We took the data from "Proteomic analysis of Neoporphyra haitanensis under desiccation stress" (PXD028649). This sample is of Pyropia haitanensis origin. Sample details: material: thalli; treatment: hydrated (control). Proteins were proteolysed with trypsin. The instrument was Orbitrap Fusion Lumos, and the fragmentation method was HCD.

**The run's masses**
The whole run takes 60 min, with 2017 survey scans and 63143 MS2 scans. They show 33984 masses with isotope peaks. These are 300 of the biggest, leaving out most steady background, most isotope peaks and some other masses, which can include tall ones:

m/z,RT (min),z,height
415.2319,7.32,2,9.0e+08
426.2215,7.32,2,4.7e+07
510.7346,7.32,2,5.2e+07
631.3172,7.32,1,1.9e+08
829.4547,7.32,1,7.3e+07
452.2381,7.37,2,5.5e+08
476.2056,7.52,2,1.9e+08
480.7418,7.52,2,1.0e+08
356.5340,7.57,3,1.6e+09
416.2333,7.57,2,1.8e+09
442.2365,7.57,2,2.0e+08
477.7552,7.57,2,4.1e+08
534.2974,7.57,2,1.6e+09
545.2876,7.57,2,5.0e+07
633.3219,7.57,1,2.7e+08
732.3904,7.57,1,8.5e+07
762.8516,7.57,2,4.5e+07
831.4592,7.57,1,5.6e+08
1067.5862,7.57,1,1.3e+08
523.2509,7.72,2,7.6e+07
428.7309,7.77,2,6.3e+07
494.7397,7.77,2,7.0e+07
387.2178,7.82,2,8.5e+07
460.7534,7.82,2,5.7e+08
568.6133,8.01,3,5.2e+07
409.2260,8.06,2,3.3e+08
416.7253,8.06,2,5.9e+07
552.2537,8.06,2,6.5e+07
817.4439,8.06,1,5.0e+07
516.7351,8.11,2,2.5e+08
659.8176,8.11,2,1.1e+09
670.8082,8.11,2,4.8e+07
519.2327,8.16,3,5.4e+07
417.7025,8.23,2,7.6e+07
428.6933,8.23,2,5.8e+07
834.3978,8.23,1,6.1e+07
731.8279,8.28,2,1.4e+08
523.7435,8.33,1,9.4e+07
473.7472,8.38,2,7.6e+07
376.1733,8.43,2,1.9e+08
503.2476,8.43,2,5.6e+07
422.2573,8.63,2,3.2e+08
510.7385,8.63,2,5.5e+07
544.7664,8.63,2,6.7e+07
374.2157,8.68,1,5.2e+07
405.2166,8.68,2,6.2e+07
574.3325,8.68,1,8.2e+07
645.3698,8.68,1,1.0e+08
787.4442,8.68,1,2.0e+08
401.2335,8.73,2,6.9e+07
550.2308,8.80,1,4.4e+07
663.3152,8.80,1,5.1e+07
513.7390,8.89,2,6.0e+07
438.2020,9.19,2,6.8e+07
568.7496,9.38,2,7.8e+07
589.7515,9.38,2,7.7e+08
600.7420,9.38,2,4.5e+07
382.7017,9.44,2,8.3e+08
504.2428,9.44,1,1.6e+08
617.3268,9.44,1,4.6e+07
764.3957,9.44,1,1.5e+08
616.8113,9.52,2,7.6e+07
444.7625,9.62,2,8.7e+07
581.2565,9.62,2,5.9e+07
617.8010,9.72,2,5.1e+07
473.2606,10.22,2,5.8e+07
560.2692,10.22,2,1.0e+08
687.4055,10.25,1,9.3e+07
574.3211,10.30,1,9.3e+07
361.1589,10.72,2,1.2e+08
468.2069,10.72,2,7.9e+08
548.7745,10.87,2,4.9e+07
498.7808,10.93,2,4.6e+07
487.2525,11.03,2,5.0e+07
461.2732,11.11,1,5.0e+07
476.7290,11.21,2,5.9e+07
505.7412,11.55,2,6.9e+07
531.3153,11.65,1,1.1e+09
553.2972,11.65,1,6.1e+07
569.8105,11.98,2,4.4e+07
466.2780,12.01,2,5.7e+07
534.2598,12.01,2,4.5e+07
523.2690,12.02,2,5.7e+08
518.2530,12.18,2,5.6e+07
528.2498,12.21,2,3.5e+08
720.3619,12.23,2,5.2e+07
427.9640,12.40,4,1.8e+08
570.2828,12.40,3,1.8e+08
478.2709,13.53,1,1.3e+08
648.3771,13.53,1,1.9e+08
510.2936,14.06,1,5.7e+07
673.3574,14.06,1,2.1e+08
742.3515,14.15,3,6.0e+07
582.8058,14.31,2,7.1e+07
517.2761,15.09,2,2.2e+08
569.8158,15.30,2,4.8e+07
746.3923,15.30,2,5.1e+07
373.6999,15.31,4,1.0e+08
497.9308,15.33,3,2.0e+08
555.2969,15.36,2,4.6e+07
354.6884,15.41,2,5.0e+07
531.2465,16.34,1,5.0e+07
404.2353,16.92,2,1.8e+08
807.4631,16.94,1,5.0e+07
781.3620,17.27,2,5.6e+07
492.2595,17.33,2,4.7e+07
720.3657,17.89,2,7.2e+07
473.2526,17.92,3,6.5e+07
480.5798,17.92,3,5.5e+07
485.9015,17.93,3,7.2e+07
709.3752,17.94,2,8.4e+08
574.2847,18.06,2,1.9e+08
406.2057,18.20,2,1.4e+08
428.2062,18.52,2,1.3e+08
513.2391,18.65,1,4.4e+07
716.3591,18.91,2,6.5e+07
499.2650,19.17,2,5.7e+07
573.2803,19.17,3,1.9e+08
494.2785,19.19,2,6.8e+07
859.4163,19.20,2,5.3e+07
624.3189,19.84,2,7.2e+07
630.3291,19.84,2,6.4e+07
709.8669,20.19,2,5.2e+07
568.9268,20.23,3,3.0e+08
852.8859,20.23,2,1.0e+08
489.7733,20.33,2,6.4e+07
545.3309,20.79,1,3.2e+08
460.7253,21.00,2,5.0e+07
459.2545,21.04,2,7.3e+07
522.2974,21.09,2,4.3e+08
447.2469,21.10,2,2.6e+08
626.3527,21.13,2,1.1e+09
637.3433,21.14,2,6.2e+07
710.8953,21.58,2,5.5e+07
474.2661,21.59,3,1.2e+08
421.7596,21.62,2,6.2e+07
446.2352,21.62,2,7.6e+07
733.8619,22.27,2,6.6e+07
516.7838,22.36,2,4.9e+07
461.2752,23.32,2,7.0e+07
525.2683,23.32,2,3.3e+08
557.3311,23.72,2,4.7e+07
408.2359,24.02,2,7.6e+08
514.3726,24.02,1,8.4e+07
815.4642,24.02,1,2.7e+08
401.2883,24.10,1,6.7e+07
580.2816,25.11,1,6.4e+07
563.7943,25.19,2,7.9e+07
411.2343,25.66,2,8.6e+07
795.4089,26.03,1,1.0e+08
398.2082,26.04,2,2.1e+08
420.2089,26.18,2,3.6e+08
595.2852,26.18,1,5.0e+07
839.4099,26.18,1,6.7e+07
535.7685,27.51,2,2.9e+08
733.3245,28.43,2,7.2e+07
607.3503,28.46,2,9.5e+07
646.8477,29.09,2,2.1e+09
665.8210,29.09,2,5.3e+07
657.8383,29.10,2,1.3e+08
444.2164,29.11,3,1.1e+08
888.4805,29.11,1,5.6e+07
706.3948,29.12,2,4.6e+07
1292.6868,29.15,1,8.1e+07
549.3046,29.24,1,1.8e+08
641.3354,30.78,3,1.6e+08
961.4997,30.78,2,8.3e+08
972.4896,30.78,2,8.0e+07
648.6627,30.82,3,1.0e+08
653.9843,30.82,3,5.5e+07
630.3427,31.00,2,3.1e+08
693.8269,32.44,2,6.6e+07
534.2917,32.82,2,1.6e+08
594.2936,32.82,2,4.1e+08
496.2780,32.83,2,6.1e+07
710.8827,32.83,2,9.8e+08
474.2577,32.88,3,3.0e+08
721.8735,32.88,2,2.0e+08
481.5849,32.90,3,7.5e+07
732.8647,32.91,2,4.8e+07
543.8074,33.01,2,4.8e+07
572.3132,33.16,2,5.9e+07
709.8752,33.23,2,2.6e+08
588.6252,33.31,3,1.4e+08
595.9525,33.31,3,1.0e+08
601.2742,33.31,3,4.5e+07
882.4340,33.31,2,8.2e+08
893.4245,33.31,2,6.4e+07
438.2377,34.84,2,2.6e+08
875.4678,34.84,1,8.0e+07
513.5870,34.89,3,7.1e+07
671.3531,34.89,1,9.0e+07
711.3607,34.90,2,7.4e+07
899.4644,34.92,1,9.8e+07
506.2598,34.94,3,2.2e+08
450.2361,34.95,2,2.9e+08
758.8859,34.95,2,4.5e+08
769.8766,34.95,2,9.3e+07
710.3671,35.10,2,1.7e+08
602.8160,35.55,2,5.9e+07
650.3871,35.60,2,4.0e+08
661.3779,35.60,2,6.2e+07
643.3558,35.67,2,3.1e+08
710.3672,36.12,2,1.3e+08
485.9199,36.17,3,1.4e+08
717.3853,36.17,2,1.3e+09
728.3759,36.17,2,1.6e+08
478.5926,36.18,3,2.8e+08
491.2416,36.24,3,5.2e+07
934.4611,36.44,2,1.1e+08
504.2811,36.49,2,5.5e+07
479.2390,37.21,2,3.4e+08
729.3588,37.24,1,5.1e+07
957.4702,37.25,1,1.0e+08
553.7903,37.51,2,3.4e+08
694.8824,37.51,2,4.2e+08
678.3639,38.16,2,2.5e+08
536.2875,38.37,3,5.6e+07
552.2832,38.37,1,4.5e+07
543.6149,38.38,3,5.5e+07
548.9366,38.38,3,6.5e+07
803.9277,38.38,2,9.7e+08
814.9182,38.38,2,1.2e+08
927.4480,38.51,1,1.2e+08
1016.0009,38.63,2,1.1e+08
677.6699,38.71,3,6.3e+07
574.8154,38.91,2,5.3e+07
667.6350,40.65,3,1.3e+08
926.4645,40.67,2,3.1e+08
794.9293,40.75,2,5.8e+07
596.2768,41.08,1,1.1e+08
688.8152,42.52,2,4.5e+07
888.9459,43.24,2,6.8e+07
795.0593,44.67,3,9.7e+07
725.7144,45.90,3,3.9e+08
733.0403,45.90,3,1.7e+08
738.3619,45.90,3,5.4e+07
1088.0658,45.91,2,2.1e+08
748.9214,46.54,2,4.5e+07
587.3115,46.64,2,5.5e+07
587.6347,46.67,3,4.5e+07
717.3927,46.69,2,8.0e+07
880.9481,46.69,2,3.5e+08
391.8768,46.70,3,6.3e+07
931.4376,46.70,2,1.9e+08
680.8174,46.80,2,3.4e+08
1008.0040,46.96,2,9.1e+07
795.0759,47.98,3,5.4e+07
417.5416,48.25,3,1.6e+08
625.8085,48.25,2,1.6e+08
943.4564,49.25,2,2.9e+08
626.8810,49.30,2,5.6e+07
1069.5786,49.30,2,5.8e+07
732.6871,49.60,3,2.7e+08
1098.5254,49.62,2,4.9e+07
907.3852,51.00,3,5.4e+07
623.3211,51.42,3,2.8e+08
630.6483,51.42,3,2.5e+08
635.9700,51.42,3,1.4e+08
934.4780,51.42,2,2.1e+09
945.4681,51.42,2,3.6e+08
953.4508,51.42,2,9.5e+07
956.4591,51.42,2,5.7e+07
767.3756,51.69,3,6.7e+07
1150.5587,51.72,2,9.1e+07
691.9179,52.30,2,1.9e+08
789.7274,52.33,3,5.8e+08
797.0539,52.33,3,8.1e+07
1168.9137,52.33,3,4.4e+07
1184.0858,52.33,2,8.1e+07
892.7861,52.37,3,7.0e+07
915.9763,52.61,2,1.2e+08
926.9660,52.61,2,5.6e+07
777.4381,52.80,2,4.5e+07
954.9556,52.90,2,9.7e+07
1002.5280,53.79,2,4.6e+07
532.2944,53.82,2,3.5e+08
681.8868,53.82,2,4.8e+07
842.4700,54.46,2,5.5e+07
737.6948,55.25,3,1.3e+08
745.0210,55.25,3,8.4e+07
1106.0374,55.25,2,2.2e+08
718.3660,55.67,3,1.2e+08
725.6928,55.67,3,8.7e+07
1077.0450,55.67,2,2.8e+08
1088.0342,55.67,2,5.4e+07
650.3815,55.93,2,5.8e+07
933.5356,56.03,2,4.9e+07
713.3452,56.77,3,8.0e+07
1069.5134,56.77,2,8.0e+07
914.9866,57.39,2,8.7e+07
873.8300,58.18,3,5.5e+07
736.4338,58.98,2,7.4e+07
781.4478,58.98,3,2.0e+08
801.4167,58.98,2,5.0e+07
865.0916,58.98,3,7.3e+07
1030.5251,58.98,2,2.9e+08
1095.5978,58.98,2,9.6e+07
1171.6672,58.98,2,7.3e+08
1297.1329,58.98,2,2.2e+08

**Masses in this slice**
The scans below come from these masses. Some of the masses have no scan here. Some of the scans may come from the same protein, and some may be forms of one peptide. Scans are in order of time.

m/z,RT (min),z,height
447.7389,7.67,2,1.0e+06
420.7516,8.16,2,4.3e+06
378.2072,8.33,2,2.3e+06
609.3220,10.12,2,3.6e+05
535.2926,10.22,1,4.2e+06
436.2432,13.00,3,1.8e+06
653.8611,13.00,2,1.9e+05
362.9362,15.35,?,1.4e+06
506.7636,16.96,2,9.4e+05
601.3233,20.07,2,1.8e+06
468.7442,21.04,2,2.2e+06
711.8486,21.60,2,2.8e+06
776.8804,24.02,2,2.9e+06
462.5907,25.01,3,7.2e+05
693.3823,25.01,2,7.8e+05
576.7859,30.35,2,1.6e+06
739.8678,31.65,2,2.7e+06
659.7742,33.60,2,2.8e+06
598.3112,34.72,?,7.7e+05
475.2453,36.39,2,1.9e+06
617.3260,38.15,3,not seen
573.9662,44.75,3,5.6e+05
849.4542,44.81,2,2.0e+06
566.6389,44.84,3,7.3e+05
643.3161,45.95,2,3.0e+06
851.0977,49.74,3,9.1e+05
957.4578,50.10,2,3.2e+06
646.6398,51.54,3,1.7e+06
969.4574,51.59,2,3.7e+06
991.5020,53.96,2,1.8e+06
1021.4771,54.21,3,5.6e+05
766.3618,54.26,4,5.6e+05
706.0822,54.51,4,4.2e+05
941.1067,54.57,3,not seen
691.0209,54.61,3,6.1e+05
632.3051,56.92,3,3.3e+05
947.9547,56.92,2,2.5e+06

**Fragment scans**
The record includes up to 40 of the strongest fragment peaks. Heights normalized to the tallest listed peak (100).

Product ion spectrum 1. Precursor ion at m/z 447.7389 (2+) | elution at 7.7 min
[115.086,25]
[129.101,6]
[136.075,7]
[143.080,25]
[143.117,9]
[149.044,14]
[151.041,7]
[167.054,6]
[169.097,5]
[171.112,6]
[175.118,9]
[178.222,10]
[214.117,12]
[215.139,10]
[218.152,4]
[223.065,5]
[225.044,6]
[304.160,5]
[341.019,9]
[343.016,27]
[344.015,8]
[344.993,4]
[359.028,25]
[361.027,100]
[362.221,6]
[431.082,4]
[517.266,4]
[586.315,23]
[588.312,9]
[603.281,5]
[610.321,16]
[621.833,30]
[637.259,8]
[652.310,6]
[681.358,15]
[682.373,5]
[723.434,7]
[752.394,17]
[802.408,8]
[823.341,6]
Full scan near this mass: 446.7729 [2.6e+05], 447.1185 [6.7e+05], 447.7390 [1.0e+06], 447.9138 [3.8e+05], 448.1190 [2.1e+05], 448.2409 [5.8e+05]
Candidate peptides:
  AAAAYTQAK (very strong)
Assignments:
115.086 → a2
143.080 → b2
752.394 → y7
610.321 → y5
681.358 → y6
214.117 → b3
136.075 → Y immonium
129.101 → y1-H2O
218.152 → y2

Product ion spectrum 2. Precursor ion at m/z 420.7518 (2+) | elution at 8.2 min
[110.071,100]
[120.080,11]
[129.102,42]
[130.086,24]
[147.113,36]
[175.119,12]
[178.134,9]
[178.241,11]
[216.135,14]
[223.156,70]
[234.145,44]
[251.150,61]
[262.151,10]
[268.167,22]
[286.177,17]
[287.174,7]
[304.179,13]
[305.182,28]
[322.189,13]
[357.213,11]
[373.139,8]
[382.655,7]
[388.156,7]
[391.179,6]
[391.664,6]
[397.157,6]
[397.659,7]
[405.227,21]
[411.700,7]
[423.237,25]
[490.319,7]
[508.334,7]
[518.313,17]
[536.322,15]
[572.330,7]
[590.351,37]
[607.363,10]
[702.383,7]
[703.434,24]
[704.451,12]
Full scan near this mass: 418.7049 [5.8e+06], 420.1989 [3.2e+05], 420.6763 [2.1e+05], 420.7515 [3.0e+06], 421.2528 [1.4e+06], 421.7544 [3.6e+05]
Candidate peptides:
  HLATIASK (very strong)
Assignments:
110.071 → H immonium
223.156 → a2
251.150 → b2
234.145 → y2
129.102 → y1-H2O
590.351 → y6
147.113 → y1
305.182 → y3
423.237 → b4
130.086 → y1-NH3
703.434 → y7
268.167 → int LAT-H2O
405.227 → b4-H2O
518.313 → b5-H2O
286.177 → int LAT
536.322 → b5
216.135 → y2-H2O
304.179 → b6^2
322.189 → b3
357.213 → int ATIA
607.363 → b6
287.174 → y3-H2O

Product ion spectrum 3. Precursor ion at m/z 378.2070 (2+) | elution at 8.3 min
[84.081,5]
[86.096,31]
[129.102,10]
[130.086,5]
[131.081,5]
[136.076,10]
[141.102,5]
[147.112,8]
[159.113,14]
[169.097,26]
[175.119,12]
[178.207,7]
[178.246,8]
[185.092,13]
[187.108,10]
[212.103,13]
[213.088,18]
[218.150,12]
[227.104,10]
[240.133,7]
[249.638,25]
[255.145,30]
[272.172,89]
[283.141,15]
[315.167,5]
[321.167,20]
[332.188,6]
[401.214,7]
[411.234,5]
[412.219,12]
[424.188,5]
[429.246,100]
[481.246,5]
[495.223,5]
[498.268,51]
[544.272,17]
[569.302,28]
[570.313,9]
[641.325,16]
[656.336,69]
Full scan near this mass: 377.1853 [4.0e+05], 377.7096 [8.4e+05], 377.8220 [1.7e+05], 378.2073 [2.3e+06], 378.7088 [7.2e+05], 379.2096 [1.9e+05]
Candidate peptides:
  VSAPEPR (very strong)
Assignments:
272.172 → y2
656.336 → y6
498.268 → y4
255.145 → y2-NH3
569.302 → y5
169.097 → b2-H2O
249.638 → y4^2
159.113 → a2
175.119 → y1
187.108 → b2
227.104 → int PE
401.214 → y3
240.133 → b3-H2O

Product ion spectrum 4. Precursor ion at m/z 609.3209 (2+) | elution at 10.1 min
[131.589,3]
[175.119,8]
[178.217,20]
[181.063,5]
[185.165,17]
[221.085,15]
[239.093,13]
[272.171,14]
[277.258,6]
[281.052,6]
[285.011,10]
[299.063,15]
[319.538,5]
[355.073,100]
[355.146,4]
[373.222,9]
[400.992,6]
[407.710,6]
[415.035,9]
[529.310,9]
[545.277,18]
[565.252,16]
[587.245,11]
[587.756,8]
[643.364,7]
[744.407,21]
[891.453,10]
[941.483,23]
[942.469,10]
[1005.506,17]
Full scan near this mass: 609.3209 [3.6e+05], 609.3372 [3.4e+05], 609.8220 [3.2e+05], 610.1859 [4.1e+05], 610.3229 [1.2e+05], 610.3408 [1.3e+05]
Candidate peptides:
  IVNM(ox)TNGVTPR (very strong)
Assignments:
941.483 → y9-CH4SO
744.407 → y7
185.165 → a2
272.171 → y2
891.453 → y8
529.310 → y5
373.222 → y3
175.119 → y1
643.364 → y6

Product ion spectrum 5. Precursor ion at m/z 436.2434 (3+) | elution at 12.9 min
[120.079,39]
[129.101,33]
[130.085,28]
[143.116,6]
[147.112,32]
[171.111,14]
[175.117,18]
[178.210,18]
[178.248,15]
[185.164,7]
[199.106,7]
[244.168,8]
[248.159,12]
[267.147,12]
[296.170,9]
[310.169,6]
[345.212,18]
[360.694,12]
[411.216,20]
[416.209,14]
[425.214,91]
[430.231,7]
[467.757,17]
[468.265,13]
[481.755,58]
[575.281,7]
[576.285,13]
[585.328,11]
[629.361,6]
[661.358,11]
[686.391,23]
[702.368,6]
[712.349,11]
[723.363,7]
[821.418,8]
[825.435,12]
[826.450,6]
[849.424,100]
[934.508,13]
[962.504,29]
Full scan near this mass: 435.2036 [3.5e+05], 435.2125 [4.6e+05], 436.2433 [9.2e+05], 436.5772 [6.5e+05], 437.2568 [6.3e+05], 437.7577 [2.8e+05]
Candidate peptides:
  HDRPLTELPTK (very strong)
Assignments:
849.424 → b7
425.214 → b7^2
481.755 → b8^2
129.101 → y1-H2O
147.112 → y1
962.504 → b8
130.085 → y1-NH3
345.212 → y3
416.209 → b7-H2O^2
171.111 → int PT-CO
934.508 → a8
360.694 → b6^2
248.159 → y2
585.328 → y10^2
199.106 → int PT
430.231 → parent-H2O^3
702.368 → b6-H2O
310.169 → b5^2

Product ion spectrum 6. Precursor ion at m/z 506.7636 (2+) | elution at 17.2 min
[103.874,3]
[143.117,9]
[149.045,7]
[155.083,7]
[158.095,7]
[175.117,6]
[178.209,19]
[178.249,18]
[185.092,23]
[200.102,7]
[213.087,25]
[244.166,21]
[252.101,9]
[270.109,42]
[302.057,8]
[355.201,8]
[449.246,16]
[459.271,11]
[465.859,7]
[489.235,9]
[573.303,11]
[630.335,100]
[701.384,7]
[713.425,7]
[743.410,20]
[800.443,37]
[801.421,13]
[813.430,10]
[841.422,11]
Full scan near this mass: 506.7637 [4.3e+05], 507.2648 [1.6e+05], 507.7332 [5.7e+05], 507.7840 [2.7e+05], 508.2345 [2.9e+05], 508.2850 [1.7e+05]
Candidate peptides:
  DPGLGNGGLGR (very strong)
Assignments:
630.335 → y7
270.109 → b3
800.443 → y9
213.087 → b2
185.092 → a2
743.410 → y8
449.246 → y10^2
573.303 → y6
459.271 → y5
252.101 → b3-H2O
155.083 → int PG
158.095 → y1-NH3
175.117 → y1

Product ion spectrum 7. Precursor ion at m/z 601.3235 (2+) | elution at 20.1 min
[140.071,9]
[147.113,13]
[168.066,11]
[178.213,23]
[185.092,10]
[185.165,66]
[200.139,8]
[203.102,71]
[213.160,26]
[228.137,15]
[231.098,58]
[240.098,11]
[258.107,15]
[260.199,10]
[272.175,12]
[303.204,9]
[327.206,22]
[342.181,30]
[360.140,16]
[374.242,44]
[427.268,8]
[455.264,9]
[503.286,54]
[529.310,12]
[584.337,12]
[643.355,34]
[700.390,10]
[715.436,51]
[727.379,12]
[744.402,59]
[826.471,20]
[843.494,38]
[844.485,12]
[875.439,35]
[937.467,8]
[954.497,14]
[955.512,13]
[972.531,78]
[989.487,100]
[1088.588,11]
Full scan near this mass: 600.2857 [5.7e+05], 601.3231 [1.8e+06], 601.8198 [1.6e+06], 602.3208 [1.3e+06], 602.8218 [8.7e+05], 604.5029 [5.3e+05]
Against scan 4, the neutral mass is about 15.99 Da lighter. The peaks in common include scan 4's y2, y5, y6 and y7. Moved by the same mass: scan 4's y8 to 875.439.
Candidate peptides:
  IVNMTNGVTPR (very strong)
Assignments:
989.487 → y9
185.165 → a2
744.402 → y7
875.439 → y8
643.355 → y6
213.160 → b2
327.206 → b3
272.175 → y2
727.379 → y7-NH3
529.310 → y5
455.264 → y4-NH3

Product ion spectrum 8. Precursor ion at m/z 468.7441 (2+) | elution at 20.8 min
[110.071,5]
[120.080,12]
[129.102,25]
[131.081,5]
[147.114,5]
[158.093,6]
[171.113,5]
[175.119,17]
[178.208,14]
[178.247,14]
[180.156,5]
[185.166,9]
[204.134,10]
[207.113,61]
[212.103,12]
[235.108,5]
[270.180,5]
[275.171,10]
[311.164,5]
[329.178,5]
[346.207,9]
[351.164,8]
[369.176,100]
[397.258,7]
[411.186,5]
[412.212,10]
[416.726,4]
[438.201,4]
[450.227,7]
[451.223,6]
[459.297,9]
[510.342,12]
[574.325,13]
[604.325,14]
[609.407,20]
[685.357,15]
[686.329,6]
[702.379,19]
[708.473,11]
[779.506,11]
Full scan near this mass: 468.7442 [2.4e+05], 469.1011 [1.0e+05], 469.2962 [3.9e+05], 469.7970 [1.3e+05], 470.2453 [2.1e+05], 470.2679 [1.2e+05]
Candidate peptides:
  SFQDLAAGK (very strong)
Assignments:
207.113 → a2
129.102 → y1-H2O
702.379 → y7
685.357 → y7-NH3
574.325 → y6
120.080 → F immonium
275.171 → y3
204.134 → y2
346.207 → y4
459.297 → y5
235.108 → b2
329.178 → y4-NH3
147.114 → y1

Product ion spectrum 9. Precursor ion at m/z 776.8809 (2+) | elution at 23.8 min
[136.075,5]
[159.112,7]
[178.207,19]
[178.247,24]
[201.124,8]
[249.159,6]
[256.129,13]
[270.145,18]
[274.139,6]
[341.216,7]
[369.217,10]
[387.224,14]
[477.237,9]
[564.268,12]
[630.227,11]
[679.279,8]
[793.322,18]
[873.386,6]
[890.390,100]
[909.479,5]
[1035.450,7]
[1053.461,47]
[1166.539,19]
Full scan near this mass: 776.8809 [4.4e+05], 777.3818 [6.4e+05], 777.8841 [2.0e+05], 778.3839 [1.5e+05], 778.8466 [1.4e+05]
Candidate peptides:
  ISSVLYPNDSTDGGK (very strong)
Assignments:
890.390 → y9
1053.461 → y10
1166.539 → y11
270.145 → b3-H2O
793.322 → y8
387.224 → b4
256.129 → int SSV-H2O
564.268 → y6
369.217 → b4-H2O
477.237 → y5
201.124 → b2
679.279 → y7
1035.450 → y10-H2O
274.139 → int SSV
136.075 → Y immonium

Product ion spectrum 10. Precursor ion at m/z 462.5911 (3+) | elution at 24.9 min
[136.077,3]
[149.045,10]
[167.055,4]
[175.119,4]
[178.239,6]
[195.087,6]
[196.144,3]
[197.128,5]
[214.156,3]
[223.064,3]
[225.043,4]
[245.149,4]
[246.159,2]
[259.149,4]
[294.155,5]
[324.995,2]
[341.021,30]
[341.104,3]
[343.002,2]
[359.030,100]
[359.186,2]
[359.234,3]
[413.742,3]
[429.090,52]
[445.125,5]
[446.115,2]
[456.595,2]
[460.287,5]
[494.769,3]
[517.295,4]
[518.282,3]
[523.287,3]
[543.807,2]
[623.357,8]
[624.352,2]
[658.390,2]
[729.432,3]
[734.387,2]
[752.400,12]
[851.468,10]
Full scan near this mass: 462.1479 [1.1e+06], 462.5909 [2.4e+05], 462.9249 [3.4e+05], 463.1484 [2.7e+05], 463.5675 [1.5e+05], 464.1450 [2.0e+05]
Candidate peptides:
  QIVGHVEYTLAR (very strong)
Assignments:
752.400 → y6
851.468 → y7
623.357 → y5
460.287 → y4
259.149 → b5-H2O^2
175.119 → y1
517.295 → b5-H2O
518.282 → b5-NH3
523.287 → y9^2
136.077 → Y immonium
214.156 → a2
494.769 → y8^2
246.159 → y2
456.595 → parent-H2O^3
734.387 → y6-H2O

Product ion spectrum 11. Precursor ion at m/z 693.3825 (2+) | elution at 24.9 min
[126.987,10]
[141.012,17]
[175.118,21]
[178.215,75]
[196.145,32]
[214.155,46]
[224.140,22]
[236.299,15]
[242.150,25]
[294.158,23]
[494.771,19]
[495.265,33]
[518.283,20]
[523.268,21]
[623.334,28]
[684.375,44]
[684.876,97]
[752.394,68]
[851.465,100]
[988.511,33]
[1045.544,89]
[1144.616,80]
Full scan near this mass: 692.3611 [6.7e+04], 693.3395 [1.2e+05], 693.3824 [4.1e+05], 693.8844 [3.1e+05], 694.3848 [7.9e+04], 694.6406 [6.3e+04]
The same neutral mass as scan 10, at another charge and at about the same time. Shared peaks include that scan's y1, y6, y7 and y8^2.
Candidate peptides:
  QIVGHVEYTLAR (very strong)
Assignments:
851.465 → y7
684.876 → parent-NH3^2
1045.544 → y9
1144.616 → y10
752.394 → y6
214.155 → a2
684.375 → parent-H2O^2
988.511 → y8
242.150 → b2
294.158 → int VGH
224.140 → b2-H2O
523.268 → y9^2
175.118 → y1
494.771 → y8^2

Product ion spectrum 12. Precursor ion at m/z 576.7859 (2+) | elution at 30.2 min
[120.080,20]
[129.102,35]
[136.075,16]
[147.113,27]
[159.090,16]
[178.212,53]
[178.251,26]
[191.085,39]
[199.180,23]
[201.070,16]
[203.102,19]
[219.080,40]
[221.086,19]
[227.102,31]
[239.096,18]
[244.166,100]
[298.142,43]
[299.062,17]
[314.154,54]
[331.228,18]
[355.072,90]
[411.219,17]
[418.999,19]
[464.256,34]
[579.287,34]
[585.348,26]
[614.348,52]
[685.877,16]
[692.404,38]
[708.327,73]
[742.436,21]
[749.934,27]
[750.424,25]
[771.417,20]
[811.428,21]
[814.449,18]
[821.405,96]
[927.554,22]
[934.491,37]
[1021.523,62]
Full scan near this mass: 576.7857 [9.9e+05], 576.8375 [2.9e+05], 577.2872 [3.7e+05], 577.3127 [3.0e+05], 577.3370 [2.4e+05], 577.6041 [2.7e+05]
Candidate peptides:
  MSIIEDGYPK (very strong)
Assignments:
244.166 → y2
821.405 → y7
708.327 → y6
1021.523 → y9
314.154 → b3-H2O
219.080 → b2
191.085 → a2
934.491 → y8
129.102 → y1-H2O
464.256 → y4
147.113 → y1
136.075 → Y immonium
201.070 → b2-H2O

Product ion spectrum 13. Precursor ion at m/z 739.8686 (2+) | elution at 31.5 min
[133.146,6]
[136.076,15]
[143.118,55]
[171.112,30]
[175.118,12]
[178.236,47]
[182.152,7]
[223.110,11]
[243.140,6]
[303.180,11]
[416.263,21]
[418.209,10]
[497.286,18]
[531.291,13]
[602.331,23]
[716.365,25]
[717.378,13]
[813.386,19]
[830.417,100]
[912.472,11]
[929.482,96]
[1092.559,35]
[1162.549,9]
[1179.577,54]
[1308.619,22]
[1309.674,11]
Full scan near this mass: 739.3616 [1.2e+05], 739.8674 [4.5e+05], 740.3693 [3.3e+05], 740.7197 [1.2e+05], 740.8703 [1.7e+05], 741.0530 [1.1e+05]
Candidate peptides:
  GLESYVNNADLQR (very strong)
Assignments:
830.417 → y7
929.482 → y8
143.118 → a2
1179.577 → y10
1092.559 → y9
171.112 → b2
716.365 → y6
602.331 → y5
1308.619 → y11
416.263 → y3
813.386 → y7-NH3
136.076 → Y immonium
531.291 → y4
175.118 → y1
303.180 → y2
1162.549 → y10-NH3

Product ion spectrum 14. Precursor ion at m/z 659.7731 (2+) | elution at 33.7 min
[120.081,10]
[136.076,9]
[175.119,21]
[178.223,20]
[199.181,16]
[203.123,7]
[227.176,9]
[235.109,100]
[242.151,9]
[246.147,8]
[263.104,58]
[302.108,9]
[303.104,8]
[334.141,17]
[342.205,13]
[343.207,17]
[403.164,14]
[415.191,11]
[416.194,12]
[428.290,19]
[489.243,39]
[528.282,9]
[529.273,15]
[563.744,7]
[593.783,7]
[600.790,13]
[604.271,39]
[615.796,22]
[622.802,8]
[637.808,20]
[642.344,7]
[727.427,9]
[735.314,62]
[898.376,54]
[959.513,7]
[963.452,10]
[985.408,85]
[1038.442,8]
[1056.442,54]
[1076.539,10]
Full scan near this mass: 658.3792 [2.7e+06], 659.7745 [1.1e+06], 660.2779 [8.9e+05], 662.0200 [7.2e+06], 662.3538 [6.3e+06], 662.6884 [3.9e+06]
Candidate peptides:
  DFASYMDAQDR (very strong)
Assignments:
235.109 → a2
985.408 → y8
735.314 → y6
263.104 → b2
1056.442 → y9
898.376 → y7
489.243 → y4
604.271 → y5
175.119 → y1
334.141 → b3
403.164 → b4-H2O
120.081 → F immonium
136.076 → Y immonium
1038.442 → y9-H2O

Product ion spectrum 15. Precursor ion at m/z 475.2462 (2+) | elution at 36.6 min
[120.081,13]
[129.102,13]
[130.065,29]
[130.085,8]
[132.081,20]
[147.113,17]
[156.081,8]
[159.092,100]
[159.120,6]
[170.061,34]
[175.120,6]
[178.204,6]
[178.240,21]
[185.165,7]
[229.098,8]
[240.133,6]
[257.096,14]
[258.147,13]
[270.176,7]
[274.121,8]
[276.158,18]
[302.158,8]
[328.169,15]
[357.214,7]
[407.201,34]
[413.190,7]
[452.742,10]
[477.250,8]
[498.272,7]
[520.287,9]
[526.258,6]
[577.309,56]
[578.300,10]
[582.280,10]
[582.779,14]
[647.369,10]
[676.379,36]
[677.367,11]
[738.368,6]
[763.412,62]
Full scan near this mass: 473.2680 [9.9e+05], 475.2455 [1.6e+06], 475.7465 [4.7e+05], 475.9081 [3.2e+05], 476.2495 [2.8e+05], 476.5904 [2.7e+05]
Candidate peptides:
  WSVGLMEK (very strong)
Assignments:
159.092 → W immonium
763.412 → y7
577.309 → y5
676.379 → y6
407.201 → y3
276.158 → y2
147.113 → y1
129.102 → y1-H2O
258.147 → y2-H2O
520.287 → y4
274.121 → b2
302.158 → int GLM

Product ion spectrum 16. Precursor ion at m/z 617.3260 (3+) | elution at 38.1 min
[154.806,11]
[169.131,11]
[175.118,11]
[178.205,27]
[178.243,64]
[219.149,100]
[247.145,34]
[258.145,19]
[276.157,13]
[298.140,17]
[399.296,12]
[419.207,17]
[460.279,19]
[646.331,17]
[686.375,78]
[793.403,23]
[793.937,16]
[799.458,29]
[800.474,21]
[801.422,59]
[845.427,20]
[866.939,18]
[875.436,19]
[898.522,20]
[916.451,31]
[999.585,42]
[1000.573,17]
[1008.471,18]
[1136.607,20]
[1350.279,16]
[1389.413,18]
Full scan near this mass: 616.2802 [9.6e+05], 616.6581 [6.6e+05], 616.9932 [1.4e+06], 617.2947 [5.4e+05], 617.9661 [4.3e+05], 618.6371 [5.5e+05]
Candidate peptides:
  VFSYTNHTVLPEALEK at M+2 (strong)
Assignments:
219.149 → a2
686.375 → y6
801.422 → y14^2
999.585 → y9
247.145 → b2
799.458 → y7
898.522 → y8
258.145 → y2-H2O
460.279 → y4
298.140 → int PEA
276.157 → y2

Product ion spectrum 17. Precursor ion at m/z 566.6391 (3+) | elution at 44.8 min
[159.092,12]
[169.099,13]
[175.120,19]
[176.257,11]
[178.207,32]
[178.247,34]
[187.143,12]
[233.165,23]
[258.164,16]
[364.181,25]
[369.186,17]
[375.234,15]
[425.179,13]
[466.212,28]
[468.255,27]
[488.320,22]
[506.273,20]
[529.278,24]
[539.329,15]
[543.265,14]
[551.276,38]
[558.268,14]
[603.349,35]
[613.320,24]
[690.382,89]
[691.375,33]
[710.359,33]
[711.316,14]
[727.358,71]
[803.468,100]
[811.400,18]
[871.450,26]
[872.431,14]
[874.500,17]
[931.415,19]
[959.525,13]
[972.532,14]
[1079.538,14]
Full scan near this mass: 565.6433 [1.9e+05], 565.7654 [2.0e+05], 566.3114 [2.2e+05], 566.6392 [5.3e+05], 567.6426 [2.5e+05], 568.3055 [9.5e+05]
Candidate peptides:
  WVQQANPALSDIISR (very strong)
Assignments:
803.468 → y7
690.382 → y6
727.358 → b6
603.349 → y5
613.320 → b5
488.320 → y4
175.120 → y1
874.500 → y8
258.164 → a2
375.234 → y3
169.099 → int PA
159.092 → W immonium

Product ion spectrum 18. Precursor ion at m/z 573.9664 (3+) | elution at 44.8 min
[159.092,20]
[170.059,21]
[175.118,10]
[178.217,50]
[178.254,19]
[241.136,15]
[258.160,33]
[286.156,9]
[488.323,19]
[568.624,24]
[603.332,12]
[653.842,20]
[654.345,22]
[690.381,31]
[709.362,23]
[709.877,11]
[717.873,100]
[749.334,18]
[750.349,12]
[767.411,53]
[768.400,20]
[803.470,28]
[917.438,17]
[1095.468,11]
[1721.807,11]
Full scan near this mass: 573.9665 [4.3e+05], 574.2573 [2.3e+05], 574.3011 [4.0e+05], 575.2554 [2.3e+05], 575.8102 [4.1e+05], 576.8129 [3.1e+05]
Candidate peptides: no reliable match

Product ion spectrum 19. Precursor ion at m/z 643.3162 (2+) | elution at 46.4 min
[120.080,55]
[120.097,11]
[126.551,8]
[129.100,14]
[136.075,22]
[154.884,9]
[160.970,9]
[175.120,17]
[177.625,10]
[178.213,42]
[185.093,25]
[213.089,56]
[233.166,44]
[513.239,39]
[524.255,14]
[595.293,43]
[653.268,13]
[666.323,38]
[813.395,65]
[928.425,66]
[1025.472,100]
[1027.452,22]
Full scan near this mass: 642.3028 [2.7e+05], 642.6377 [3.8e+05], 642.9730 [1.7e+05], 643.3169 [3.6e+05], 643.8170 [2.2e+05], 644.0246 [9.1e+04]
Candidate peptides:
  LFPDFAAEGYR (very strong)
Assignments:
1025.472 → y9
928.425 → y8
813.395 → y7
213.089 → int PD
120.080 → F immonium
233.166 → a2
595.293 → y5
513.239 → y9^2
666.323 → y6
185.093 → int PD-CO
136.075 → Y immonium
175.120 → y1
524.255 → y4

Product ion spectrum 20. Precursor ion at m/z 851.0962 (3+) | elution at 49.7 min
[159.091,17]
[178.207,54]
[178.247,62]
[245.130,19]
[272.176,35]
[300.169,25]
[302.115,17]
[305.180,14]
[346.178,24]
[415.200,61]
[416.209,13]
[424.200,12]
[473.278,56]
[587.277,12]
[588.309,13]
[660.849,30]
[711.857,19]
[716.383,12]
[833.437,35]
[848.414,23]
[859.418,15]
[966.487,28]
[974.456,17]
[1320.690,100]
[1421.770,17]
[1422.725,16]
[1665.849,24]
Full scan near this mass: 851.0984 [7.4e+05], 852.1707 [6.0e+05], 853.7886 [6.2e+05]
Candidate peptides:
  IWDIEQTPFTPGSISYKDPASAK (strong)
Assignments:
1320.690 → y13
415.200 → b3
473.278 → y5
272.176 → a2
833.437 → y16^2
660.849 → y13^2
966.487 → y9
300.169 → b2
346.178 → int TPF
1665.849 → y16
245.130 → int PF
302.115 → int WD
159.091 → W immonium
305.180 → y3
588.309 → y6
716.383 → y7

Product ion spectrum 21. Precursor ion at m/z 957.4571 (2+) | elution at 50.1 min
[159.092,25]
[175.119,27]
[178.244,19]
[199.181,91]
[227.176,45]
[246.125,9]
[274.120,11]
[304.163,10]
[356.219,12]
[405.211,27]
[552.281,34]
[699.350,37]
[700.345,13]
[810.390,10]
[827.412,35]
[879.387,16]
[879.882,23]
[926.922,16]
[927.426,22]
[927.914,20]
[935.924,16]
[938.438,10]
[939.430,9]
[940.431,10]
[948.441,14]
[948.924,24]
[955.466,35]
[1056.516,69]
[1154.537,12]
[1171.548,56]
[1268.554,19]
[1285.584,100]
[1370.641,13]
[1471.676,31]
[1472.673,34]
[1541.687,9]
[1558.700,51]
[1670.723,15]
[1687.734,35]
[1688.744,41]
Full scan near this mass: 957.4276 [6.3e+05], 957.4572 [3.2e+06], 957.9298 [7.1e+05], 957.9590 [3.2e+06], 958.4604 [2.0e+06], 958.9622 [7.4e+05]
Candidate peptides:
  LIESWNDTQQFFTER (very strong)
Assignments:
1285.584 → y10
199.181 → a2
1056.516 → y8
1171.548 → y9
1558.700 → y12
227.176 → b2
1688.744 → y13+i
699.350 → y5
1687.734 → y13
827.412 → y6
955.466 → y7
552.281 → y4
1472.673 → y11+i
1471.676 → y11
175.119 → y1
405.211 → y3
159.092 → W immonium
1268.554 → y10-NH3
1670.723 → y13-NH3
356.219 → b3
274.120 → int SW
938.438 → y7-NH3
810.390 → y6-NH3
304.163 → y2
246.125 → int SW-CO
1541.687 → y12-NH3

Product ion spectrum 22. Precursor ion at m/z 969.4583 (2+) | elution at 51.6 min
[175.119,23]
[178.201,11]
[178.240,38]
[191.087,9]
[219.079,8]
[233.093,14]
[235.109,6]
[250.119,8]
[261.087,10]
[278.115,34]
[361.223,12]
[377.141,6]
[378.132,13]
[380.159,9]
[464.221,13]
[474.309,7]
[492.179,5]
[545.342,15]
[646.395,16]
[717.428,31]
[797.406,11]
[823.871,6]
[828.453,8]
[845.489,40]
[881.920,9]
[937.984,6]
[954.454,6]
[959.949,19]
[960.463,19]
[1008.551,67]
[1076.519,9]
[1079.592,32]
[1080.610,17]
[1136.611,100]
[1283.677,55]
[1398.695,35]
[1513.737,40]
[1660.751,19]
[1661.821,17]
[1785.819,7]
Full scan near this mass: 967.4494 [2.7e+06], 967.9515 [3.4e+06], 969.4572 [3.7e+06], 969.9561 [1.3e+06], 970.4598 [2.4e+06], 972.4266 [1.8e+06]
Candidate peptides:
  YNFDDFGAYQATALSVR (very strong)
Assignments:
1136.611 → y11
1008.551 → y9
1283.677 → y12
845.489 → y8
1513.737 → y14
1398.695 → y13
278.115 → b2
1079.592 → y10
717.428 → y7
175.119 → y1
960.463 → parent-H2O^2
646.395 → y6
545.342 → y5
378.132 → int FDD
361.223 → y3
261.087 → b2-NH3
828.453 → y8-NH3
250.119 → a2
474.309 → y4
235.109 → int AY

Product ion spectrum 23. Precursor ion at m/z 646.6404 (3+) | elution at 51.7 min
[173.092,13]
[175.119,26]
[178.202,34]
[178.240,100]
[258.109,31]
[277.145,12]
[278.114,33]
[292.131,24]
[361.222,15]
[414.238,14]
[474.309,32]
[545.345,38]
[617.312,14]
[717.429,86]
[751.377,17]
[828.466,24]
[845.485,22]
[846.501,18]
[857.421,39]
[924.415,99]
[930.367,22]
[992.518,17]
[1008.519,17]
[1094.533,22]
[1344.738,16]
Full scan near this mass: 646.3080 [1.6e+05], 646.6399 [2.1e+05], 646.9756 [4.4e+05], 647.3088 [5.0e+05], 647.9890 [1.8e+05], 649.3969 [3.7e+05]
The same neutral mass as scan 22, in a different charge state and at about the same time. Recurring here: scan 22's b2, y1, y3, y4, y5, y7 and y8.
Candidate peptides:
  YNFDDFGAYQATALSVR (very strong)
Assignments:
717.429 → y7
545.345 → y5
278.114 → b2
474.309 → y4
175.119 → y1
292.131 → int GAY
828.466 → y8-NH3
845.485 → y8
930.367 → b8
361.222 → y3
414.238 → y8-H2O^2

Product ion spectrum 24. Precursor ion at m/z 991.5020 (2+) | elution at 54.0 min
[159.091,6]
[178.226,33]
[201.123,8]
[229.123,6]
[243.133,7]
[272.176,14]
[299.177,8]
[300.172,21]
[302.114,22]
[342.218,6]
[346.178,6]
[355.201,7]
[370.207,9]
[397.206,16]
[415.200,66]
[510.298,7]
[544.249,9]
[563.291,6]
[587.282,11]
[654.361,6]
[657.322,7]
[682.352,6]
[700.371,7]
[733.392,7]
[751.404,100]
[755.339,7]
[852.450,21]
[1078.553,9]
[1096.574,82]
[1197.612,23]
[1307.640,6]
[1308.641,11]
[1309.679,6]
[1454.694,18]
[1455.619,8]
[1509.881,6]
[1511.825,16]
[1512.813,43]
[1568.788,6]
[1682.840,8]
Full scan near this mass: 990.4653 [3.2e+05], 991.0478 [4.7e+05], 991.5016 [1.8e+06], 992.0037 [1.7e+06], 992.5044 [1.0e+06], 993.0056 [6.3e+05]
Against scan 20, the neutral mass is about 569.28 Da lighter. Recurring here: scan 20's b2 and b3. Shifted by that mass: that scan's y9 to 397.206 (y3 here), y13 to 751.404 (y7 here), y16 to 1096.574 (y10 here).
Candidate peptides:
  IWDIEQTPFTPGSISYK (very strong)
Assignments:
751.404 → y7
1096.574 → y10
415.200 → b3
1197.612 → y11
302.114 → int WD
300.172 → b2
852.450 → y8
397.206 → y3
272.176 → a2
1308.641 → y12-NH3
587.282 → int PFTPGS
1078.553 → y10-H2O
1682.840 → y15
201.123 → int SI
733.392 → y7-H2O
243.133 → int IE
657.322 → b5
355.201 → int PGSI
510.298 → y4
1568.788 → b14-NH3
159.091 → W immonium
346.178 → int TPF

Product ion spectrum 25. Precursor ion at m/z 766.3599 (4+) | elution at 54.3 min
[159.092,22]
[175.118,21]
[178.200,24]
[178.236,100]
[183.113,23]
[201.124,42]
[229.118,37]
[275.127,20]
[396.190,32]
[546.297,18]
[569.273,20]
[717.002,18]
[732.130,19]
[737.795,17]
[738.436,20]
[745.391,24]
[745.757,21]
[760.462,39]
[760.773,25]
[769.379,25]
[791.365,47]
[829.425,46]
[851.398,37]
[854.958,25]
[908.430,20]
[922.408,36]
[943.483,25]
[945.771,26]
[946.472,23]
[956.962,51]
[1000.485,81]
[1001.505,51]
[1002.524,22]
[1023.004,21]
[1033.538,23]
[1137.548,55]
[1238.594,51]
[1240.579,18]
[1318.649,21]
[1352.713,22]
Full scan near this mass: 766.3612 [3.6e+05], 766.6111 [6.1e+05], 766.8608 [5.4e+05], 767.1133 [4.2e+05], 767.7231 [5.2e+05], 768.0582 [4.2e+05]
Candidate peptides:
  LDPEGHQLEMPDYWLTHGNPWEIER (strong)
Assignments:
1000.485 → y8
1137.548 → y9
1238.594 → y10
956.962 → y15^2
829.425 → y6
201.124 → a2
229.118 → b2
769.379 → y12^2
159.092 → W immonium
175.118 → y1
908.430 → y14^2
569.273 → y9^2
546.297 → y4

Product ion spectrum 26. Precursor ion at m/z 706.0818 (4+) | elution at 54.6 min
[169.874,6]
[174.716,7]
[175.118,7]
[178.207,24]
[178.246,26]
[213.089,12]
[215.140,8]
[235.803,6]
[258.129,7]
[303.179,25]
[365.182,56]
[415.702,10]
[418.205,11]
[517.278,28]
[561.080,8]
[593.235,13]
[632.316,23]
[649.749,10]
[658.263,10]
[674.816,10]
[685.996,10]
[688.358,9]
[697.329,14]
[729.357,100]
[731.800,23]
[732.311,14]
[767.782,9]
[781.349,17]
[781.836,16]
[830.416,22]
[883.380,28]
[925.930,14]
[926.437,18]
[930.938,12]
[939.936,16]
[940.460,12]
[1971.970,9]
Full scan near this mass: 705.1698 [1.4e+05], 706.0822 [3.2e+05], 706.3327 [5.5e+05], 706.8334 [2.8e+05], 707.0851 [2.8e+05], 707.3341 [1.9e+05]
Candidate peptides:
  EETEKDGEEHMFVFGLLTPDVDGAR (strong)
Assignments:
729.357 → y7
365.182 → y7^2
517.278 → y5
883.380 → b15^2
303.179 → y3
731.800 → b12^2
830.416 → y8
939.936 → b16^2
732.311 → b6
697.329 → y19^3
213.089 → int PD
418.205 → y4
649.749 → b11-NH3^2
658.263 → b11^2
415.702 → y8^2
215.140 → int LT
175.118 → y1

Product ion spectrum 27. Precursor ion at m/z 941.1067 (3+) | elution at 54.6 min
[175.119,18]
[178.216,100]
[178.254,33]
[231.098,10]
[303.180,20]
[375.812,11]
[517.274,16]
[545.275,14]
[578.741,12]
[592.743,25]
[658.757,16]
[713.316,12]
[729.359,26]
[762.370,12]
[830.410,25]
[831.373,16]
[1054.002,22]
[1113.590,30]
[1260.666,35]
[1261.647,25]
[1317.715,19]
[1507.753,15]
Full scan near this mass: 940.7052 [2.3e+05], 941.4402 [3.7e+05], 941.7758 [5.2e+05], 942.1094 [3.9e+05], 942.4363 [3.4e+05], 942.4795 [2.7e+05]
The same neutral mass as scan 26, in a different charge state and at about the same time. The peaks in common include scan 26's y1, y3, y5, y7 and y8.
Candidate peptides:
  EETEKDGEEHMFVFGLLTPDVDGAR (strong)
Assignments:
1260.666 → y12
1113.590 → y11
729.359 → y7
592.743 → b10^2
830.410 → y8
303.180 → y3
175.119 → y1
517.274 → y5
231.098 → a2

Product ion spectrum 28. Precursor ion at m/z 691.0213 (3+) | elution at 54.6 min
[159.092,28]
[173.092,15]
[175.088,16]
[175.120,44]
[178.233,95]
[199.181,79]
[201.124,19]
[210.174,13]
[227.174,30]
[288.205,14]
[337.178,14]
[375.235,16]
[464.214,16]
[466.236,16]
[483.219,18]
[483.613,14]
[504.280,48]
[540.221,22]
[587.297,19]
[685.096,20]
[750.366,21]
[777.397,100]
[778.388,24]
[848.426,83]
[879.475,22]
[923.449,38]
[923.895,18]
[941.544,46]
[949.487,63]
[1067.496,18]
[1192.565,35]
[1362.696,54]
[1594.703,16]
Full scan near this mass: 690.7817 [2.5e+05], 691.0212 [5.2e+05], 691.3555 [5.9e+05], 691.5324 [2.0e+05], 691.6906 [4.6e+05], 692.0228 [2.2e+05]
Candidate peptides:
  LLMDVHGLGWTASWETVR (very strong)
Assignments:
777.397 → y6
848.426 → y7
199.181 → a2
949.487 → y8
1362.696 → y12
504.280 → y4
175.120 → y1
1192.565 → y10
227.174 → b2
159.092 → W immonium
879.475 → b8
750.366 → y13^2
201.124 → int TV
375.235 → y3
466.236 → y8-H2O^2
173.092 → int TA

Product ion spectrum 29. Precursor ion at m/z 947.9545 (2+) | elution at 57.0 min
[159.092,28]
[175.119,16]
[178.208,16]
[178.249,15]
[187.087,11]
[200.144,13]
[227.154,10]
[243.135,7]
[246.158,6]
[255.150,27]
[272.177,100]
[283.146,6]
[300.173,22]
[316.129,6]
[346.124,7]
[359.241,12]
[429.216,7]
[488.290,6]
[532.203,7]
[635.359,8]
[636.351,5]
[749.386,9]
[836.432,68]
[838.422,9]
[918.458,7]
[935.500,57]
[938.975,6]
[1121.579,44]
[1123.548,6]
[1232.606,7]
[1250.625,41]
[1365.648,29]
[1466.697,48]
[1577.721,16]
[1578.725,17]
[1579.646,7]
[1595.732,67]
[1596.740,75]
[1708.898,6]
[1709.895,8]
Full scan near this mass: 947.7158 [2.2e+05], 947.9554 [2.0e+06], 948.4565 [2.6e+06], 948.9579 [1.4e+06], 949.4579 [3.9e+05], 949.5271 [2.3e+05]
Candidate peptides:
  WIETDEWVSNFELAR (very strong)
Assignments:
272.177 → a2
1596.740 → y13+i
836.432 → y7
1595.732 → y13
935.500 → y8
1466.697 → y12
1121.579 → y9
1250.625 → y10
1365.648 → y11
159.092 → W immonium
300.173 → b2
1578.725 → y13-NH3
175.119 → y1
1577.721 → y13-H2O
359.241 → y3
635.359 → y5
1232.606 → y10-H2O
243.135 → int IE
429.216 → b3
532.203 → int TDEW
346.124 → int ETD
316.129 → int EW
488.290 → y4
246.158 → y2

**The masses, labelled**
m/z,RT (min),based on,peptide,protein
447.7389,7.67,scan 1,AAAAYTQAK,Uncharacterized protein (A0ACC3CG76)
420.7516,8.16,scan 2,HLATIASK,Uncharacterized protein (A0ACC3CG76)
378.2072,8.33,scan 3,VSAPEPR,Uncharacterized protein (A0ACC3CG76)
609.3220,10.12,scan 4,IVNM(ox)TNGVTPR,Uncharacterized protein (A0ACC3CG76)
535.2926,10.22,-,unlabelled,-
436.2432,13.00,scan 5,HDRPLTELPTK,Uncharacterized protein (A0ACC3CG76)
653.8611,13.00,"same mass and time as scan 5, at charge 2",HDRPLTELPTK,Uncharacterized protein (A0ACC3CG76)
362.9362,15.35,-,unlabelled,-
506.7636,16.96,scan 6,DPGLGNGGLGR,Uncharacterized protein (A0ACC3CG76)
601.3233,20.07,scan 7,IVNMTNGVTPR,Uncharacterized protein (A0ACC3CG76)
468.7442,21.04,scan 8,SFQDLAAGK,Uncharacterized protein (A0ACC3CG76)
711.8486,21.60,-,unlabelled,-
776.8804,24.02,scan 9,ISSVLYPNDSTDGGK,Uncharacterized protein (A0ACC3CG76)
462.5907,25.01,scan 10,QIVGHVEYTLAR,Uncharacterized protein (A0ACC3CG76)
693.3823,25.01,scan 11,QIVGHVEYTLAR,Uncharacterized protein (A0ACC3CG76)
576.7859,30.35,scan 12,MSIIEDGYPK,Uncharacterized protein (A0ACC3CG76)
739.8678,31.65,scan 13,GLESYVNNADLQR,Uncharacterized protein (A0ACC3CG76)
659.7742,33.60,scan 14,DFASYMDAQDR,Uncharacterized protein (A0ACC3CG76)
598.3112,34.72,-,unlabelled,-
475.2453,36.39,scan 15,WSVGLMEK,Uncharacterized protein (A0ACC3CG76)
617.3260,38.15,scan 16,VFSYTNHTVLPEALEK at M+2,Uncharacterized protein (A0ACC3CG76)
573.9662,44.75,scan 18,unlabelled,-
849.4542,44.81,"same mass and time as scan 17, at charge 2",WVQQANPALSDIISR,Uncharacterized protein (A0ACC3CG76)
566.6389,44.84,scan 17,WVQQANPALSDIISR,Uncharacterized protein (A0ACC3CG76)
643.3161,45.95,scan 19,LFPDFAAEGYR,Uncharacterized protein (A0ACC3CG76)
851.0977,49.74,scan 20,IWDIEQTPFTPGSISYKDPASAK,Uncharacterized protein (A0ACC3CG76)
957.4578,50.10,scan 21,LIESWNDTQQFFTER,Uncharacterized protein (A0ACC3CG76)
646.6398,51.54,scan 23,YNFDDFGAYQATALSVR,Uncharacterized protein (A0ACC3CG76)
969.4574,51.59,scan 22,YNFDDFGAYQATALSVR,Uncharacterized protein (A0ACC3CG76)
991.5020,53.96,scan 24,IWDIEQTPFTPGSISYK,Uncharacterized protein (A0ACC3CG76)
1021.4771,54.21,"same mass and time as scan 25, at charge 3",LDPEGHQLEMPDYWLTHGNPWEIER,Uncharacterized protein (A0ACC3CG76)
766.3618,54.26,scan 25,LDPEGHQLEMPDYWLTHGNPWEIER,Uncharacterized protein (A0ACC3CG76)
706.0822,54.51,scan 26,EETEKDGEEHMFVFGLLTPDVDGAR,Uncharacterized protein (A0ACC3CG76)
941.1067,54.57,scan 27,EETEKDGEEHMFVFGLLTPDVDGAR,Uncharacterized protein (A0ACC3CG76)
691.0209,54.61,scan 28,LLMDVHGLGWTASWETVR,Uncharacterized protein (A0ACC3CG76)
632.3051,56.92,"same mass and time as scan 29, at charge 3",WIETDEWVSNFELAR,Uncharacterized protein (A0ACC3CG76)
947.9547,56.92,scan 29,WIETDEWVSNFELAR,Uncharacterized protein (A0ACC3CG76)

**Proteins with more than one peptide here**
- Scans 1, 2, 3, 4, 5, 6, 7, 8, 9, 10, 11, 12, 13, 14, 15, 16, 17, 19, 20, 21, 22, 23, 24, 25, 26, 27, 28 and 29: 24 peptides of Uncharacterized protein (I4F81_011762, A0ACC3CG76, Pyropia yezoensis). These scans cover residues 8-23, 66-77, 80-96, 99-113, 164-174, 206-230, 312-326, 351-361, 381-398, 400-423, 439-446, 457-466, 496-517, 519-561, 641-649, 733-757, 809-819 and 857-879 of its 883 residues.